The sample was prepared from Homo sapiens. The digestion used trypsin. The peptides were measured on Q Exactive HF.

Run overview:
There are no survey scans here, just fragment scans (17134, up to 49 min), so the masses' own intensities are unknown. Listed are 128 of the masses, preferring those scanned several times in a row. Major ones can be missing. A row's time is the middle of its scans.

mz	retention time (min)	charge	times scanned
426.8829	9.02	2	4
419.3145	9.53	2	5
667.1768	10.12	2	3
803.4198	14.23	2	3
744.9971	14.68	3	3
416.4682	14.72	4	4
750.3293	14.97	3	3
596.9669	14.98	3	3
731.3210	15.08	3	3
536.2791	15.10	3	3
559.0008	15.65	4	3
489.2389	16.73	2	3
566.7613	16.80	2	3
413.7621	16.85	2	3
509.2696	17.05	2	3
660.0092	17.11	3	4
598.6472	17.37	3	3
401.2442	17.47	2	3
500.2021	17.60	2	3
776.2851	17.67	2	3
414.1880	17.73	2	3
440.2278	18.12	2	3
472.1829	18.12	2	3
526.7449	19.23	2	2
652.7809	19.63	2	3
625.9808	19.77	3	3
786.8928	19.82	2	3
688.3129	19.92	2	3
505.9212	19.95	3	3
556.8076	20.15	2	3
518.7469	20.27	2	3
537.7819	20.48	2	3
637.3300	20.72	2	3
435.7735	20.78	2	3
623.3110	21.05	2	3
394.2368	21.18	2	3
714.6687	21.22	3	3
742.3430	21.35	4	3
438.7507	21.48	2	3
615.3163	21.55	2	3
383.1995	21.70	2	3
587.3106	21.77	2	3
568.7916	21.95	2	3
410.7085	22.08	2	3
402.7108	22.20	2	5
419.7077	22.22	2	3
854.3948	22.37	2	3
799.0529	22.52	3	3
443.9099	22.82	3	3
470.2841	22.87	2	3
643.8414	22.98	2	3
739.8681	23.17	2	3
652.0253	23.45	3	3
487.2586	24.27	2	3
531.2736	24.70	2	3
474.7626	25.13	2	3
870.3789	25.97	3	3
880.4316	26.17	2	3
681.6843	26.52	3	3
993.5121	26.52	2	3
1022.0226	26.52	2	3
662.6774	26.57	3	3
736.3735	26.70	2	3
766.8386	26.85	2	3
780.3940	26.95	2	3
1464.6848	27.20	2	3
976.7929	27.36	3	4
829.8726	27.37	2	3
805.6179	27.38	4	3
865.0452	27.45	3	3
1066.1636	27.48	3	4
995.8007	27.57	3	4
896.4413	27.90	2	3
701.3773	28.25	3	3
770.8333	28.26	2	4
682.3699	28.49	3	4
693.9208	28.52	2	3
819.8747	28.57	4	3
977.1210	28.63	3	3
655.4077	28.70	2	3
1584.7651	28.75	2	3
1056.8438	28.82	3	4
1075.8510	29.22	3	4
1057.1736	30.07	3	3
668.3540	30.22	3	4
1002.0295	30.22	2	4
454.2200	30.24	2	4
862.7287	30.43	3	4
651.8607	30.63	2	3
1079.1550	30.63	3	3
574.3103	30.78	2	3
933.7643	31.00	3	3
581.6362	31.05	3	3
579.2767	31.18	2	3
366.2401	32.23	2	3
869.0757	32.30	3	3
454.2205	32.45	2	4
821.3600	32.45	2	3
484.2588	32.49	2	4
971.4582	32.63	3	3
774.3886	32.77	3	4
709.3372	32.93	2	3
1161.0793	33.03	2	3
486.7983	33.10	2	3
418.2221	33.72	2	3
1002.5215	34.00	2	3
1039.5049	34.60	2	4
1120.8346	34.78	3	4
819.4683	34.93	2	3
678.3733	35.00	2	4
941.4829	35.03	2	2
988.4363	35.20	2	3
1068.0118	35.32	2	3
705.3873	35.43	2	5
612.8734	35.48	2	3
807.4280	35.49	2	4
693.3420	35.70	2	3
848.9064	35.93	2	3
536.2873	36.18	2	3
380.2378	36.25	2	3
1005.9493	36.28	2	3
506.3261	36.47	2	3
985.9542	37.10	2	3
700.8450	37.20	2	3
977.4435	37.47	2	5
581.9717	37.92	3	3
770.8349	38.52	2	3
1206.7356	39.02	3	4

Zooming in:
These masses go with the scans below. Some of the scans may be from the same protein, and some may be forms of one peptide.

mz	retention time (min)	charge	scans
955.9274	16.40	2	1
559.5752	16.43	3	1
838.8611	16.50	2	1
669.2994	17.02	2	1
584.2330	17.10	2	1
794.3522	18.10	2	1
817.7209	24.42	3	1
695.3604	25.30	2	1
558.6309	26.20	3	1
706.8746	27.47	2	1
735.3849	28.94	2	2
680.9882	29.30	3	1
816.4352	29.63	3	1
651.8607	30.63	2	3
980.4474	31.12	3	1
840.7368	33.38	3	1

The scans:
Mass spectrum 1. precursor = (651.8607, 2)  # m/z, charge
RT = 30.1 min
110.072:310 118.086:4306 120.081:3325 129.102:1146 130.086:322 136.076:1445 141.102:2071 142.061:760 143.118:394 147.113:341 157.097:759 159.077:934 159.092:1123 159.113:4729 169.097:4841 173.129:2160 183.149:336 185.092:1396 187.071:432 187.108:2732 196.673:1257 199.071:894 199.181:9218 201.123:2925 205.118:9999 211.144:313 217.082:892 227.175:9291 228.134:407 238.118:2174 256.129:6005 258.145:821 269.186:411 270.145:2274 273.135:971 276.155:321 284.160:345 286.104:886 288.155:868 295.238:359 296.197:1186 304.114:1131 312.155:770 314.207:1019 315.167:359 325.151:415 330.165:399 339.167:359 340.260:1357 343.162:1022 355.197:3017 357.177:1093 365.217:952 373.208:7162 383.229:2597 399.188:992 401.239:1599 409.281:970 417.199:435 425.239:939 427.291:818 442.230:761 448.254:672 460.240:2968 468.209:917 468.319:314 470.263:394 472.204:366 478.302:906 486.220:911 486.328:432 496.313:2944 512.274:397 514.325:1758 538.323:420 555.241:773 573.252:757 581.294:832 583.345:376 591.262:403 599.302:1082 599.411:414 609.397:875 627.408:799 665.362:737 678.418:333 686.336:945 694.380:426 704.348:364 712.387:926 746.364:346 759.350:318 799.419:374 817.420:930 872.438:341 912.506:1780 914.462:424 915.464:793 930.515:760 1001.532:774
Labelled peaks: {"y1": 118.086, "int(PA-CO)": 141.102, "int(SP-CO)": 157.097, "int(AS)": 159.077, "int(PA)": 169.097, "int(IS-CO)": 173.129, "int(SP)": 185.092, "y2-H2O": 187.108, "int(SE-H2O)": 199.071, "a2": 199.181, "int(IS)": 201.123, "y2": 205.118, "int(SE)": 217.082, "b2": 227.175, "int(SPA-H2O)": 238.118, "int(SPA)": 256.129, "y3-H2O": 258.145, "int(ISS-H2O)": 270.145, "y3": 276.155, "int(SES-H2O)": 286.104, "int(ISS)": 288.155, "int(LIS-H2O)": 296.197, "int(SES)": 304.114, "int(LSE-H2O)": 312.155, "int(LIS)": 314.207, "int(LSE)": 330.165, "b3": 340.260, "int(SPAS)": 343.162, "y4-H2O": 355.197, "y4": 373.208, "int(LISS)": 401.239, "b4-H2O": 409.281, "int(SLSE)": 417.199, "b4": 427.291, "y5-H2O": 442.230, "y5": 460.240, "a5": 486.328, "b5-H2O": 496.313, "b5": 514.325, "a6": 599.411, "b6-H2O": 609.397, "b6": 627.408, "b9-H2O": 912.506, "b9": 930.515}
Call: LLISSLSESPASV, near certain

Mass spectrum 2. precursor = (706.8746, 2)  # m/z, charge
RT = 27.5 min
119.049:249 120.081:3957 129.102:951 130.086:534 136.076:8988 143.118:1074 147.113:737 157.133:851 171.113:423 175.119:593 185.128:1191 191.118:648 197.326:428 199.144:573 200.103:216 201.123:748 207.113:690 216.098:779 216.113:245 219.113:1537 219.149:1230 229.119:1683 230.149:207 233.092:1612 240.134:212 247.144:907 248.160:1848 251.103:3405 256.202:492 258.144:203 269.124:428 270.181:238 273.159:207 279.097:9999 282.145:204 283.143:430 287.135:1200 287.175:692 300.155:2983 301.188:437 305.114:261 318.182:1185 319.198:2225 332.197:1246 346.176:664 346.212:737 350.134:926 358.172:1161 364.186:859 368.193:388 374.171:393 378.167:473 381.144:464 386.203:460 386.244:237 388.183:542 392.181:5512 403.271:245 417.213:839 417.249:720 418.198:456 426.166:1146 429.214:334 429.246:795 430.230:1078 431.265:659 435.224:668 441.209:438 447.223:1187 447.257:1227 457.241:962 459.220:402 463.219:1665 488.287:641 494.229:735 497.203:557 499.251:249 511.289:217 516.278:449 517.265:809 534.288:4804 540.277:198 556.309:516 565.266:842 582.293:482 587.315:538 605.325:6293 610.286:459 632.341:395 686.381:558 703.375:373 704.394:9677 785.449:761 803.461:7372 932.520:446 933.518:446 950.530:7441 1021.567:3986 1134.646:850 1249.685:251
Labelled peaks: {"immonium F": 120.081, "y1-H2O": 129.102, "y1-NH3": 130.086, "immonium Y": 136.076, "int(VA-CO)": 143.118, "y1": 147.113, "int(LA-CO)": 157.133, "int(VA)": 171.113, "int(LA)": 185.128, "int(AF-CO)": 191.118, "int(VV)": 199.144, "int(QA)": 200.103, "int(DL-CO)": 201.123, "int(SQ)": 216.098, "int(AF)": 219.113, "int(FV-CO)": 219.149, "int(DL)": 229.119, "y2-H2O": 230.149, "int(VAS-H2O)": 240.134, "int(FV)": 247.144, "y2": 248.160, "a2": 251.103, "int(VAS)": 258.144, "int(ASQ-H2O)": 269.124, "int(VVA)": 270.181, "b2": 279.097, "int(ASQ)": 287.135, "int(DLA)": 300.155, "y3-H2O": 301.188, "int(AFV)": 318.182, "y3": 319.198, "int(LAF)": 332.197, "int(FVV)": 346.212, "int(ASQA)": 358.172, "a3": 364.186, "b3-H2O": 374.171, "int(VASQ)": 386.203, "int(SQAT)": 388.183, "b3": 392.181, "int(AFVV)": 417.249, "y4-H2O": 429.246, "y4-NH3": 430.230, "int(LAFV)": 431.265, "a4": 435.224, "int(DLAF)": 447.223, "y4": 447.257, "b4": 463.219, "y10++": 511.289, "y5-H2O": 516.278, "y5-NH3": 517.265, "y5": 534.288, "a5": 582.293, "y6-H2O": 587.315, "y6": 605.325, "b5": 610.286, "y7-H2O": 686.381, "y7": 704.394, "y8-H2O": 785.449, "y8": 803.461, "y9-H2O": 932.520, "y9-H2O M+1": 933.518, "y9": 950.530, "y10": 1021.567, "y11": 1134.646, "y12": 1249.685}
Call: YDLAFVVASQATK, near certain

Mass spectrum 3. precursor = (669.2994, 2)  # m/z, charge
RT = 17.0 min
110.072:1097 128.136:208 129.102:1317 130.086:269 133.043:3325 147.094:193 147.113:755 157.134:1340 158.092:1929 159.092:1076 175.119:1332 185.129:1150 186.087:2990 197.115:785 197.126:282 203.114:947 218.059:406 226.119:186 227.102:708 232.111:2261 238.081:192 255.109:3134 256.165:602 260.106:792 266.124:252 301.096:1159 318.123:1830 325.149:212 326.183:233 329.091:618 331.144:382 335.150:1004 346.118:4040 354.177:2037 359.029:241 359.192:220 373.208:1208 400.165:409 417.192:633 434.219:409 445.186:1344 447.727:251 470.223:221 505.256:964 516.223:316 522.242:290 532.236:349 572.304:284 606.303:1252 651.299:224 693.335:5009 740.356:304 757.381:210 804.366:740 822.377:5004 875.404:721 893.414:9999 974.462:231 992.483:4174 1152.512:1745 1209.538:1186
Labelled peaks: {"immonium C(cam)": 133.043, "a2": 158.092, "y1": 175.119, "b2": 186.087, "int(GC[Carbamidomethyl])": 218.059, "int(C[Carbamidomethyl]V-CO)": 232.111, "int(C[Carbamidomethyl]V)": 260.106, "a3": 318.123, "int(C[Carbamidomethyl]VA)": 331.144, "y2": 335.150, "b3": 346.118, "int(STAV)": 359.192, "y3-NH3": 417.192, "y3": 434.219, "b4": 445.186, "y4": 505.256, "b5": 516.223, "y5": 606.303, "y6": 693.335, "y7-H2O": 804.366, "y7": 822.377, "y8-H2O": 875.404, "y8": 893.414, "y9": 992.483, "y10": 1152.512, "y11": 1209.538}
Call: [Carbamidomethyl]-AGC[Carbamidomethyl]VAESTAVC[Carbamidomethyl]R, very likely

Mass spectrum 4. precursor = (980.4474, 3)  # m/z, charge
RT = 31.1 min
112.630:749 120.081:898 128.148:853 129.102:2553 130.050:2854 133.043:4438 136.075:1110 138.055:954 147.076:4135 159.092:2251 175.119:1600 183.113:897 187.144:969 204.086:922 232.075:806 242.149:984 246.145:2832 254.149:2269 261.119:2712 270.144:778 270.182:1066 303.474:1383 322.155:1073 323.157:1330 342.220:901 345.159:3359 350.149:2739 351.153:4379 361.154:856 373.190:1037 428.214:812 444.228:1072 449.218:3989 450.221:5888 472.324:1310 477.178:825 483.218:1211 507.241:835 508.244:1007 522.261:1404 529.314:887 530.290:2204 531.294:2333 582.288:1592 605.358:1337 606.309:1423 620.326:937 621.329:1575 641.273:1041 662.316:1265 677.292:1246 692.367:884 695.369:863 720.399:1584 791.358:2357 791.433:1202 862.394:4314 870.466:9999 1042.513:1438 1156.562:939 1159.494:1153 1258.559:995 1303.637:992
Labelled peaks: {"immonium F": 120.081, "a1": 129.102, "immonium C(cam)": 133.043, "immonium Y": 136.075, "y1": 175.119, "b2": 254.149, "int(ALC[Carbamidomethyl])": 345.159, "b4": 428.214, "int(LC[Carbamidomethyl]GL)": 444.228, "y4": 472.324, "b6": 662.316, "b7": 791.358, "b8": 862.394, "y8": 870.466, "y10": 1042.513, "y11": 1156.562, "y12": 1303.637}
Call: [Carbamidomethyl]-VPSSYAEALC[Carbamidomethyl]GLC[Carbamidomethyl]GNFNGDPADDLALR, toss-up

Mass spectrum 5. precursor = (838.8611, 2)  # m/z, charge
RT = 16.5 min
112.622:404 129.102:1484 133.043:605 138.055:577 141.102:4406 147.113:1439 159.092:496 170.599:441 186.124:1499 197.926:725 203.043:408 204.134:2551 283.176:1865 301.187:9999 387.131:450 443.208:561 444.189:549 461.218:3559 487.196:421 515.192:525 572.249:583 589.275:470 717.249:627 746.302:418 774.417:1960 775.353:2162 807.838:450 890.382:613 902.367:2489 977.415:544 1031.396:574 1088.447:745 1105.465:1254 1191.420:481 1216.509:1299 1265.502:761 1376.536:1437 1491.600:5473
Labelled peaks: {"y1-H2O": 129.102, "immonium C(cam)": 133.043, "y1": 147.113, "immonium W": 159.092, "b1": 186.124, "y2": 204.134, "b2": 283.176, "y3": 301.187, "int(PEC[Carbamidomethyl])": 387.131, "y4-H2O": 443.208, "y4-NH3": 444.189, "y4": 461.218, "int(PEC[Carbamidomethyl]Q)": 515.192, "b4": 572.249, "y5": 589.275, "int(PEC[Carbamidomethyl]QSD)": 717.249, "y12++": 746.302, "y6": 775.353, "y7": 890.382, "b7": 902.367, "y8": 977.415, "b8": 1088.447, "y9": 1105.465, "b9": 1216.509, "y10": 1265.502, "b10": 1376.536, "y12": 1491.600}
Call: [Carbamidomethyl]-KPEC[Carbamidomethyl]QSDWQC[Carbamidomethyl]PGK, very likely

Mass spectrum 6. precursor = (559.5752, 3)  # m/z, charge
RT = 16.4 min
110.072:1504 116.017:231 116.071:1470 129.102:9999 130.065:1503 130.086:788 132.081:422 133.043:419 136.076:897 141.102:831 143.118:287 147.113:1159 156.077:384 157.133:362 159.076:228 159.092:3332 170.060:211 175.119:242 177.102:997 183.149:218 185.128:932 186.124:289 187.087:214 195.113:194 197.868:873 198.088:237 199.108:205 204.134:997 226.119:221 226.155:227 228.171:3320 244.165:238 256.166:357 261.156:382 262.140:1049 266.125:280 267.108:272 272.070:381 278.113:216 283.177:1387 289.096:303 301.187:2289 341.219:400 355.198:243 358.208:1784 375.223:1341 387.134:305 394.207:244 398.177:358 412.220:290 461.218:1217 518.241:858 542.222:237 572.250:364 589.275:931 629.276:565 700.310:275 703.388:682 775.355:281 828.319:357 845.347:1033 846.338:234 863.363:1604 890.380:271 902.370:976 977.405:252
The same neutral mass as scan 5, in a different charge state and at about the same time. A modification may sit on another residue here, which would move the fragments between the two sites. The peaks in common include scan 5's b7, y1, y2, y3, y4, y5, y6 and y7.
Labelled peaks: {"y1-H2O": 129.102, "y1-NH3": 130.086, "immonium C(cam)": 133.043, "y1": 147.113, "immonium W": 159.092, "y2-H2O": 186.124, "y2": 204.134, "b2": 226.155, "b4-NH3++": 278.113, "y3-H2O": 283.177, "y3": 301.187, "b3-H2O": 394.207, "b3": 412.220, "y4": 461.218, "b4": 572.250, "y5": 589.275, "b5": 700.310, "y6": 775.355, "y7": 890.380, "b7": 902.370}
Call: KPE[Carbamidomethyl]C[Carbamidomethyl]QSDWQC[Carbamidomethyl]PGK, toss-up or [Carbamidomethyl]-KPEC[Carbamidomethyl]QSDWQC[Carbamidomethyl]PGK, long shot

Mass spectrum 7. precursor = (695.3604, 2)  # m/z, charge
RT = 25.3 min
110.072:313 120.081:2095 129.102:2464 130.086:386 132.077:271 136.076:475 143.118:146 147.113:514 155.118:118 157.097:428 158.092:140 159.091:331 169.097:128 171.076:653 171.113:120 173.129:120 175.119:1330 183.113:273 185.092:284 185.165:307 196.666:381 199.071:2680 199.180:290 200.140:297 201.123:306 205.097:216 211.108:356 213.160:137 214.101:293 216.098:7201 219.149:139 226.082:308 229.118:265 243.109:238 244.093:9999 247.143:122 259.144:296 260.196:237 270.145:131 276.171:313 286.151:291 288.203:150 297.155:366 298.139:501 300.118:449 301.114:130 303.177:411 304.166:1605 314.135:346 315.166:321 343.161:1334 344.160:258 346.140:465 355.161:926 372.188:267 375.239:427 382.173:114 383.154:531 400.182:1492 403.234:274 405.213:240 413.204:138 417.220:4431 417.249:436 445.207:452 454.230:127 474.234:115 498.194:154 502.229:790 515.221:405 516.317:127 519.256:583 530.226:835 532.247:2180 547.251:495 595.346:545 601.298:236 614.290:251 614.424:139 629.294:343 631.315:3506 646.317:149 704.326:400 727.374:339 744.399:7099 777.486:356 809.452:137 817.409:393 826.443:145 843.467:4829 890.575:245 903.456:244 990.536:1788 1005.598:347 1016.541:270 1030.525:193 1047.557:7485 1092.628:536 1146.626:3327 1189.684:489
Labelled peaks: {"immonium F": 120.081, "int(VG-CO)": 129.102, "int(VG)": 157.097, "y1-NH3": 158.092, "y1": 175.119, "int(VL-CO)": 185.165, "int(EV-CO)": 201.123, "int(GF)": 205.097, "int(EV-H2O)": 211.108, "int(VL)": 213.160, "a2": 216.098, "int(FV-CO)": 219.149, "b2-H2O": 226.082, "int(EV)": 229.118, "int(NQ)": 243.109, "b2": 244.093, "int(FV)": 247.143, "y2-NH3": 286.151, "y2": 303.177, "int(VGF)": 304.166, "a3": 315.166, "b3": 343.161, "a4": 372.188, "b4-H2O": 382.173, "b4": 400.182, "int(VGFV)": 403.234, "y3": 417.220, "int(GFVL)": 417.249, "y4-NH3": 515.221, "a5": 519.256, "y4": 532.247, "b5": 547.251, "y5-NH3": 614.290, "y5": 631.315, "b6": 646.317, "y6-NH3": 727.374, "y6": 744.399, "y7-NH3": 826.443, "y7": 843.467, "y8": 990.536, "y9-NH3": 1030.525, "y9": 1047.557, "y10": 1146.626}
Call: [Carbamidomethyl]-GEVGFVLVDNQR, toss-up or GE[Carbamidomethyl]VGFVLVDNQR, long shot

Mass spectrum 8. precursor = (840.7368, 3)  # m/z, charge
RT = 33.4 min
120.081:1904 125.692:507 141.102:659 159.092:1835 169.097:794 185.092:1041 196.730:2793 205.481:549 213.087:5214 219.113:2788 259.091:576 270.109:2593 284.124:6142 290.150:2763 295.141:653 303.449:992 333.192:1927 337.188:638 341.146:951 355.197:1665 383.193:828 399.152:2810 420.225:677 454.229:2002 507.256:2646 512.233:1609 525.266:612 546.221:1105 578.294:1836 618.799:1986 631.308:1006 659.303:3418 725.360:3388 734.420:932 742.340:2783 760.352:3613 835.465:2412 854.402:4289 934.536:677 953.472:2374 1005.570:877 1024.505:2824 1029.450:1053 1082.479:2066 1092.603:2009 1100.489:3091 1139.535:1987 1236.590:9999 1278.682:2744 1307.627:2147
Labelled peaks: {"immonium F": 120.081, "a2": 141.102, "immonium W": 159.092, "b2": 169.097, "int(PD-CO)": 185.092, "int(PD)": 213.087, "int(FA)": 219.113, "int(PDG)": 270.109, "b3": 284.124, "y2": 333.192, "int(PDGA)": 341.146, "int(PDAV)": 383.193, "b4": 399.152, "y3": 420.225, "int(PDGAL)": 454.229, "y4": 507.256, "int(PDAVE)": 512.233, "int(PDGALA)": 525.266, "b5": 546.221, "y5": 578.294, "y11++": 618.799, "a6": 631.308, "b6": 659.303, "y6": 725.360, "b7-H2O": 742.340, "b7": 760.352, "y7": 854.402, "y8": 953.472, "y9": 1024.505, "b10": 1029.450, "b11-H2O": 1082.479, "b11": 1100.489, "y10": 1139.535, "y11": 1236.590, "y12": 1307.627}
Call: PADDFLTPDGALAPDAVEFASSWK, near certain

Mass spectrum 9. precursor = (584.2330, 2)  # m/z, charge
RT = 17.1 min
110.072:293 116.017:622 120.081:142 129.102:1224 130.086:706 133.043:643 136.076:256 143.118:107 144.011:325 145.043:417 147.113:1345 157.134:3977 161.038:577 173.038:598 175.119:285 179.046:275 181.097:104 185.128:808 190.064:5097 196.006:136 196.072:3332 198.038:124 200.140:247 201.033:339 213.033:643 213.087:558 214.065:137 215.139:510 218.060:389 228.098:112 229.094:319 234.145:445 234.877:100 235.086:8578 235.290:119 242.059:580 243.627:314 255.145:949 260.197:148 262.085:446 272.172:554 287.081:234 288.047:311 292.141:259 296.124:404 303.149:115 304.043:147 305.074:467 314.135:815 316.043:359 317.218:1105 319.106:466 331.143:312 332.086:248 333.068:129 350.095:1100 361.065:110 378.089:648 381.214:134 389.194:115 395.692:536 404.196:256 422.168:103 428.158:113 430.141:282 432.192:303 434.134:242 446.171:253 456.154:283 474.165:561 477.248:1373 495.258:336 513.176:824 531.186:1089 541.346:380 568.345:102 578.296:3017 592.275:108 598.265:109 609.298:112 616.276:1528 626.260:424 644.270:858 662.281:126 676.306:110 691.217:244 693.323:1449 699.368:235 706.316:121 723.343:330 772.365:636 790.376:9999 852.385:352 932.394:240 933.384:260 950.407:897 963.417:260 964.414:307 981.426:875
Labelled peaks: {"y1-H2O": 129.102, "y1-NH3": 130.086, "immonium C(cam)": 133.043, "y1": 147.113, "a1": 190.064, "b1": 218.060, "y2": 260.197, "int(PDT-H2O)": 296.124, "int(PDT)": 314.135, "y3": 317.218, "int(TC[Carbamidomethyl]G)": 319.106, "int(C[Carbamidomethyl]GI)": 331.143, "a2": 350.095, "b2": 378.089, "y7++": 395.692, "int(TC[Carbamidomethyl]GI)": 432.192, "int(DTC[Carbamidomethyl]G)": 434.134, "int(C[Carbamidomethyl]PDT)": 474.165, "y4": 477.248, "int(PDTC[Carbamidomethyl]G)": 531.186, "y5": 578.296, "int(PDTC[Carbamidomethyl]GI)": 644.270, "b5": 691.217, "y6": 693.323, "y7-H2O": 772.365, "y7": 790.376, "y8-H2O": 932.394, "y8-NH3": 933.384, "y8": 950.407}
Call: [Carbamidomethyl]-C[Carbamidomethyl]C[Carbamidomethyl]PDTC[Carbamidomethyl]GIK, very likely

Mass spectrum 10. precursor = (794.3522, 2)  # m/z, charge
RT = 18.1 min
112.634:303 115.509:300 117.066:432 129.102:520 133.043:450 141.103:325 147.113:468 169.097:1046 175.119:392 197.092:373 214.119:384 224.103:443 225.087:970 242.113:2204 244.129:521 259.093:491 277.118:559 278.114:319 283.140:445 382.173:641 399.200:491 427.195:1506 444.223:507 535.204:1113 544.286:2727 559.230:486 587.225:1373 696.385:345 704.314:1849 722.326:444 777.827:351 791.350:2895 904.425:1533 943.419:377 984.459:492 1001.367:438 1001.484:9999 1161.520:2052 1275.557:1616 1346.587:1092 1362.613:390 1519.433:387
Labelled peaks: {"a1": 117.066, "immonium C(cam)": 133.043, "int(PA-CO)": 141.103, "int(PA)": 169.097, "y1": 175.119, "a2": 214.119, "b2-H2O": 224.103, "b2": 242.113, "int(PAN)": 283.140, "a4": 399.200, "b4": 427.195, "y5": 544.286, "a5": 559.230, "b5": 587.225, "y6": 704.314, "y13++": 722.326, "y7": 791.350, "y8": 904.425, "y9-NH3": 984.459, "y9": 1001.484, "y10": 1161.520, "y11": 1275.557, "y12": 1346.587}
Call: [Carbamidomethyl]-SPANC[Carbamidomethyl]PLSC[Carbamidomethyl]PANSR, very likely

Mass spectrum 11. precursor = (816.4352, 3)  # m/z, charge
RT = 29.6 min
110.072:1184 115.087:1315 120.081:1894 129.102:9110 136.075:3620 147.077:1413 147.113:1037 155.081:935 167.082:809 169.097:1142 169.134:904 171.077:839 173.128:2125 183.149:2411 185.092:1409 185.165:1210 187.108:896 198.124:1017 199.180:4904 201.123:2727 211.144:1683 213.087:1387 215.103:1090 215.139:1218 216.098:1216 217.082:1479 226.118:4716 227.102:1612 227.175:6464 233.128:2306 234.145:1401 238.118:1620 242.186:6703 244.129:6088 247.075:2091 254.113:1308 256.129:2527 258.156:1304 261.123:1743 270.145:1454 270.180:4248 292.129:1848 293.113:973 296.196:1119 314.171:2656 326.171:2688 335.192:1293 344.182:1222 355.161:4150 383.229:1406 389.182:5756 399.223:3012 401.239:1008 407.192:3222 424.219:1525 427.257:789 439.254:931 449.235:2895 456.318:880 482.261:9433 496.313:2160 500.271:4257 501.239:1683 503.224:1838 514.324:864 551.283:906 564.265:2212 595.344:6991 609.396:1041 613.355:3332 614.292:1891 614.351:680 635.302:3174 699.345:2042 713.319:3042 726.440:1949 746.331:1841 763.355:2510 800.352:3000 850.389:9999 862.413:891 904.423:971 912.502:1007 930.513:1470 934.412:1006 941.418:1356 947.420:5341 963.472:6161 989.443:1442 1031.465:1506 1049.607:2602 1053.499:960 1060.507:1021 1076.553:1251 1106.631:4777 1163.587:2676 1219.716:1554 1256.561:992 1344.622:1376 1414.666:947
Compared with scan 1, this peptide measures about 1144.58 Da heavier. Recurring here: that scan's b2, b5 and b9.
Labelled peaks: {"y1-H2O": 129.102, "y1": 147.113, "a2": 199.180, "b2": 227.175, "y2": 234.145, "int(SPA-H2O)": 238.118, "int(SPA)": 256.129, "y3": 335.192, "int(LISS)": 401.239, "y4": 449.235, "b5-H2O": 496.313, "b5": 514.324, "y5": 564.265, "b6-H2O": 609.396, "y6": 635.302, "y7-NH3": 746.331, "y7": 763.355, "y8": 850.389, "b9-H2O": 912.502, "b9": 930.513, "y9": 963.472, "y10": 1076.553, "y11": 1163.587}
Call: LLISSLSESPASVSILSQADNTSK, near certain

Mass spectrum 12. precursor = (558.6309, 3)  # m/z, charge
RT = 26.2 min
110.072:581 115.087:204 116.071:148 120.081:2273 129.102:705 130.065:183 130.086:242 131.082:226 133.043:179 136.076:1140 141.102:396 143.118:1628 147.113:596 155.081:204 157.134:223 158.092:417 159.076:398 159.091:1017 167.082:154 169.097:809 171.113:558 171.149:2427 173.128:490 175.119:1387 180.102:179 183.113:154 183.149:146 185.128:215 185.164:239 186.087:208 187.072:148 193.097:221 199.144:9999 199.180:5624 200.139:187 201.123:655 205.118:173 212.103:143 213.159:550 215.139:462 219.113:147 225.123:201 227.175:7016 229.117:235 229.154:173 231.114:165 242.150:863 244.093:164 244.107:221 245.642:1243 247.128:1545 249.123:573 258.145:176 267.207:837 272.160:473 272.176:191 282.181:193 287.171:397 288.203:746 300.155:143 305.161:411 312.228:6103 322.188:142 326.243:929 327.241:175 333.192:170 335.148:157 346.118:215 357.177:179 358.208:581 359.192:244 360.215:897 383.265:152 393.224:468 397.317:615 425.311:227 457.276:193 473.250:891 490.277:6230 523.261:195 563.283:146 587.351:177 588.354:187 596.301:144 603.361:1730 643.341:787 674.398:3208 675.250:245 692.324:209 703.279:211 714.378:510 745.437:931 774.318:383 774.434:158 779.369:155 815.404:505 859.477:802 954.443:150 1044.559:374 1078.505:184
Labelled peaks: {"immonium F": 120.081, "immonium C(cam)": 133.043, "int(PA-CO)": 141.102, "int(AL-CO)": 157.134, "y1-NH3": 158.092, "int(PA)": 169.097, "y1": 175.119, "int(AL)": 185.128, "int(LV-CO)": 185.164, "int(GQ)": 186.087, "a2": 199.180, "int(LV)": 213.159, "int(AF)": 219.113, "b2": 227.175, "y4++": 245.642, "int(ALP)": 282.181, "y2-NH3": 305.161, "y2": 322.188, "b3": 326.243, "int(C[Carbamidomethyl]GQ)": 346.118, "b4": 383.265, "y3": 393.224, "y4-NH3": 473.250, "y4": 490.277, "y5": 603.361, "y6": 674.398, "y7": 745.437, "b8": 815.404, "y8": 859.477, "y10": 1044.559}
Call: LLVGSC[Carbamidomethyl]GQNAALPAFR, near certain

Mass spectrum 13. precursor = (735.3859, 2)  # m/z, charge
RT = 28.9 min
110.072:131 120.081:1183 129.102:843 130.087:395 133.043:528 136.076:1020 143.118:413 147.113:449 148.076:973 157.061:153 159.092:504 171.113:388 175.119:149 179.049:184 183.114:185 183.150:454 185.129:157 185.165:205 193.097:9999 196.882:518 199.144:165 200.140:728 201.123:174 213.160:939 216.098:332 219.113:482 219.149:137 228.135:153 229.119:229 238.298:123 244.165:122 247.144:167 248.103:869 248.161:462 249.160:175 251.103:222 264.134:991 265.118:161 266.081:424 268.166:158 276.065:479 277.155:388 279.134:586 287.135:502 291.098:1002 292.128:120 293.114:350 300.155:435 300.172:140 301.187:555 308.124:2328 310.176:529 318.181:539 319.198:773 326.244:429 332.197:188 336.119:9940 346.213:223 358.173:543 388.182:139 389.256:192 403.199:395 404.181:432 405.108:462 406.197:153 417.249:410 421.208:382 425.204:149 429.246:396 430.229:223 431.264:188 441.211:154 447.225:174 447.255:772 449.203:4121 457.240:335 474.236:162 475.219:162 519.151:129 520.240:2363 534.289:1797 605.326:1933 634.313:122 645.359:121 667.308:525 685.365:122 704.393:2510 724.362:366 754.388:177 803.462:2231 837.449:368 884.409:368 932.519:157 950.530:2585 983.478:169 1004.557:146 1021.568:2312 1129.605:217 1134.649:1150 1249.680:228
Against scan 2, the neutral mass is about 57.02 Da heavier. Recurring here: scan 2's y5, y6, y7, y8, y9, y10, y11 and y12. Shifted by that mass: that scan's b2 to 336.119, b3 to 449.203, b4 to 520.240, b5 to 667.308.
Labelled peaks: {"immonium F": 120.081, "y1-H2O": 129.102, "y1-NH3": 130.087, "immonium Y": 136.076, "int(VA-CO)": 143.118, "y1": 147.113, "int(VA)": 171.113, "int(LA)": 185.129, "a1": 193.097, "int(VV)": 199.144, "int(DL-CO)": 201.123, "int(SQ)": 216.098, "int(AF)": 219.113, "int(FV-CO)": 219.149, "int(DL)": 229.119, "int(FV)": 247.144, "y2": 248.161, "int(ASQ)": 287.135, "int(DLA)": 300.155, "y3-H2O": 301.187, "a2": 308.124, "int(AFV)": 318.181, "y3": 319.198, "int(LAF)": 332.197, "b2": 336.119, "int(FVV)": 346.213, "int(ASQA)": 358.173, "int(SQAT)": 388.182, "int(AFVV)": 417.249, "a3": 421.208, "y4-H2O": 429.246, "y4-NH3": 430.229, "int(LAFV)": 431.264, "int(DLAF)": 447.225, "y4": 447.255, "b3": 449.203, "b4": 520.240, "y5": 534.289, "y6": 605.326, "b5": 667.308, "y7": 704.393, "y8": 803.462, "y9-H2O": 932.519, "y9": 950.530, "y10": 1021.568, "y11": 1134.649, "y12": 1249.680}
Call: [Carbamidomethyl]-YDLAFVVASQATK, very likely

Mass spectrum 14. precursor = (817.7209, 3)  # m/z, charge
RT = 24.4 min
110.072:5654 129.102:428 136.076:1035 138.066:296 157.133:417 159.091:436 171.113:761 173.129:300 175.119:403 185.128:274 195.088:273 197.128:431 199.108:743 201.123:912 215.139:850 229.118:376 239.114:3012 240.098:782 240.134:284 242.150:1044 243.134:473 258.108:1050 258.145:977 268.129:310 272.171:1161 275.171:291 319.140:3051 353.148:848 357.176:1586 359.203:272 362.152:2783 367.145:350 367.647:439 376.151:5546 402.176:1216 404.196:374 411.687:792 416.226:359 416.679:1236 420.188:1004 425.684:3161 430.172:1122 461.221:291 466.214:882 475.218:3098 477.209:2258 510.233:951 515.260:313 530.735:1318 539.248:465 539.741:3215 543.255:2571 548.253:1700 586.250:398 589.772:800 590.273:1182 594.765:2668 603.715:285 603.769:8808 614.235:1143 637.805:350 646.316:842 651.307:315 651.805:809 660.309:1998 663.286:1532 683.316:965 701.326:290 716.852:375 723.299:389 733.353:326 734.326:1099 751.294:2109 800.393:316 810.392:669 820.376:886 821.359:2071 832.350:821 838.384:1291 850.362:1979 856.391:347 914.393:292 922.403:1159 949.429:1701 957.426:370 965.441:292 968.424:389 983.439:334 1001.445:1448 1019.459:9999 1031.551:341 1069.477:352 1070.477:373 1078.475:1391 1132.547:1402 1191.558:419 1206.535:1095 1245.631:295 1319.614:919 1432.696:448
Labelled peaks: {"immonium H": 110.072, "immonium Y": 136.076, "immonium W": 159.091, "int(PT-CO)": 171.113, "int(PT)": 199.108, "int(VE-CO)": 201.123, "int(VE)": 229.118, "b2": 239.114, "int(EQ-H2O)": 240.098, "int(QL)": 242.150, "int(EQ)": 258.108, "y2": 319.140, "int(VEQ)": 357.176, "b6-H2O++": 367.145, "b6++": 376.151, "y3-H2O": 402.176, "b7-H2O++": 416.679, "y3": 420.188, "b7++": 425.684, "b8-H2O++": 466.214, "b8++": 475.218, "y4": 477.209, "y9++": 510.233, "b9-H2O++": 530.735, "b9++": 539.741, "int(PTSAW)": 543.255, "b10-H2O++": 594.765, "b10++": 603.769, "b5": 614.235, "b11-H2O++": 651.307, "b11++": 660.309, "y5": 663.286, "b12++": 716.852, "a6": 723.299, "y6": 734.326, "b6": 751.294, "y7": 821.359, "b7-H2O": 832.350, "b7": 850.362, "y8": 922.403, "b8": 949.429, "y9-H2O": 1001.445, "y9": 1019.459, "b9": 1078.475, "y10": 1132.547, "b10": 1206.535, "y11": 1245.631, "b11": 1319.614, "b12": 1432.696}
Call: HTTC[Carbamidomethyl]NHVVEQLLPTSAWGTHY, near certain

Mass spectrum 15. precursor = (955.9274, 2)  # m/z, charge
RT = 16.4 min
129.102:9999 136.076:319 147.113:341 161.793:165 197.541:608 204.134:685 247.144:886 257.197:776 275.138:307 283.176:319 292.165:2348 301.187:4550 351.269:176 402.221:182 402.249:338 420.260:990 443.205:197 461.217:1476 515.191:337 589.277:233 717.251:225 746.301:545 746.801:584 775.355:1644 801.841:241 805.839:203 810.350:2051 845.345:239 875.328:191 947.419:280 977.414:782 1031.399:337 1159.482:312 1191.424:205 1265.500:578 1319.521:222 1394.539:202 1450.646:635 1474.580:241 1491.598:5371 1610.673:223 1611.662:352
Relative to scan 5, the neutral mass is about 234.13 Da heavier. The peaks in common include that scan's y3, y4, y5, y6, y8, y10, y12 and y12++. Shifted by that mass: scan 5's b1 to 420.260 (b3 here), b9 to 1450.646 (b11 here), b10 to 1610.673 (b12 here).
Labelled peaks: {"y1-H2O": 129.102, "immonium Y": 136.076, "y1": 147.113, "y2": 204.134, "int(KK)": 257.197, "b2-NH3": 275.138, "y3-H2O": 283.176, "b2": 292.165, "y3": 301.187, "b3-H2O": 402.249, "b3": 420.260, "y4-H2O": 443.205, "y4": 461.217, "int(PEC[Carbamidomethyl]Q)": 515.191, "y5": 589.277, "int(PEC[Carbamidomethyl]QSD)": 717.251, "y12++": 746.301, "y12++ M+1": 746.801, "y6": 775.355, "y13-NH3++": 801.841, "b12++": 805.839, "y13++": 810.350, "p-NH3++": 947.419, "y8": 977.414, "y10": 1265.500, "y11": 1394.539, "b11": 1450.646, "y12-NH3": 1474.580, "y12": 1491.598, "b12": 1610.673}
Call: YKKPEC[Carbamidomethyl]QSDWQC[Carbamidomethyl]PGK, near certain

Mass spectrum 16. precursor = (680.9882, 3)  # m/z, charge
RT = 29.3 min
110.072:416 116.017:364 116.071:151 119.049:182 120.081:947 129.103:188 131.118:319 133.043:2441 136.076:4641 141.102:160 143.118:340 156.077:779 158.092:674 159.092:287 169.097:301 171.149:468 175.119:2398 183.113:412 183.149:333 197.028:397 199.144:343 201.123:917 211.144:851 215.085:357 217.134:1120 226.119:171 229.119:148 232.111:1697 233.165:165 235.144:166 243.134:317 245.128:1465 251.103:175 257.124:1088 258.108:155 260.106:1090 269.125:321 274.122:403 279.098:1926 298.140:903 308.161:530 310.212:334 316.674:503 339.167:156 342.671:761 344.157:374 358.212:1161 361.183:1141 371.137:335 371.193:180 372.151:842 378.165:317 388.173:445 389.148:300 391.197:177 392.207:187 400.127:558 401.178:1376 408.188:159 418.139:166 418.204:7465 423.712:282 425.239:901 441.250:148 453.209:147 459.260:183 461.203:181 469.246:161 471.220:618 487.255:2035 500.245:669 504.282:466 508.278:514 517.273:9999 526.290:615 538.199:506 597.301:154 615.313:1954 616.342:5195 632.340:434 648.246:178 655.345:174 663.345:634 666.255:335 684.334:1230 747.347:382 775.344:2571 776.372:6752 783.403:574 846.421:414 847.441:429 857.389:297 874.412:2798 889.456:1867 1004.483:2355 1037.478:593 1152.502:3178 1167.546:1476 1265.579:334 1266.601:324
Labelled peaks: {"immonium F": 120.081, "immonium C(cam)": 133.043, "immonium Y": 136.076, "y1-NH3": 158.092, "int(VV-CO)": 171.149, "y1": 175.119, "int(VV)": 199.144, "int(DL-CO)": 201.123, "a2": 217.134, "int(DL)": 229.119, "int(C[Carbamidomethyl]V-CO)": 232.111, "int(LE)": 243.134, "b2": 245.128, "int(YD-CO)": 251.103, "int(EQ)": 258.108, "int(C[Carbamidomethyl]V)": 260.106, "int(LC[Carbamidomethyl])": 274.122, "int(YD)": 279.098, "y3-NH3": 344.157, "b3": 358.212, "y3": 361.183, "int(LEQ)": 371.193, "int(VYD)": 378.165, "int(DLC[Carbamidomethyl])": 389.148, "int(EQC[Carbamidomethyl]-H2O)": 400.127, "y4-NH3": 401.178, "int(EQC[Carbamidomethyl])": 418.139, "y4": 418.204, "a4": 459.260, "b4-H2O": 469.246, "b4": 487.255, "y5-NH3": 500.245, "y5": 517.273, "int(C[Carbamidomethyl]VYD)": 538.199, "b5-H2O": 597.301, "b5": 615.313, "y6": 616.342, "a6": 747.347, "b6": 775.344, "y7": 776.372, "a7": 846.421, "b7-NH3": 857.389, "b7": 874.412, "y8": 889.456, "y9": 1004.483, "b8": 1037.478, "b9": 1152.502, "y10": 1167.546, "b10": 1265.579}
Call: PFLEQC[Carbamidomethyl]VYDLC[Carbamidomethyl]VVGGER, near certain

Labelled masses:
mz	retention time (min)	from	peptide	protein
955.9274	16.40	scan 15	YKKPEC[Carbamidomethyl]QSDWQC[Carbamidomethyl]PGK	SLPI
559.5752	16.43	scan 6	KPE[Carbamidomethyl]C[Carbamidomethyl]QSDWQC[Carbamidomethyl]PGK (uncertain)	SLPI, if the peptide is right
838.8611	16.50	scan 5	[Carbamidomethyl]-KPEC[Carbamidomethyl]QSDWQC[Carbamidomethyl]PGK	SLPI
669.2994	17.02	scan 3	[Carbamidomethyl]-AGC[Carbamidomethyl]VAESTAVC[Carbamidomethyl]R	FCGBP
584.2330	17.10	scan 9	[Carbamidomethyl]-C[Carbamidomethyl]C[Carbamidomethyl]PDTC[Carbamidomethyl]GIK	SLPI
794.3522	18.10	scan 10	[Carbamidomethyl]-SPANC[Carbamidomethyl]PLSC[Carbamidomethyl]PANSR	FCGBP
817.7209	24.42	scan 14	HTTC[Carbamidomethyl]NHVVEQLLPTSAWGTHY	FCGBP
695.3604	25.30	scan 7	[Carbamidomethyl]-GEVGFVLVDNQR (uncertain)	FCGBP, if the peptide is right
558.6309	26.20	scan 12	LLVGSC[Carbamidomethyl]GQNAALPAFR	FCGBP
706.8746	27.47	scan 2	YDLAFVVASQATK	FCGBP
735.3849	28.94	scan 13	[Carbamidomethyl]-YDLAFVVASQATK	FCGBP
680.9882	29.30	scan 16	PFLEQC[Carbamidomethyl]VYDLC[Carbamidomethyl]VVGGER	FCGBP
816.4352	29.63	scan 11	LLISSLSESPASVSILSQADNTSK	FCGBP
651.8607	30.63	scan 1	LLISSLSESPASV	FCGBP
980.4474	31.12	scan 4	[Carbamidomethyl]-VPSSYAEALC[Carbamidomethyl]GLC[Carbamidomethyl]GNFNGDPADDLALR (only a guess)	FCGBP, if the peptide is right
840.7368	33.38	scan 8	PADDFLTPDGALAPDAVEFASSWK	FCGBP

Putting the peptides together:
- Scans 1, 2, 3, 8, 10, 11, 12, 13, 14 and 16: 9 peptides of IgGFc-binding protein (FCGBP, Q9Y6R7). These scans cover residues 55-78, 232-252, 263-275, 462-473, 618-641, 695-711, 737-750 and 889-904 of its 5405 residues. Scans 4 and 7 may belong here too.
- Scans 5, 9 and 15: 3 peptides of Antileukoproteinase (SLPI, P03973). These scans cover residues 46-60 and 63-71 of its 132 residues. Scan 6 may belong here too.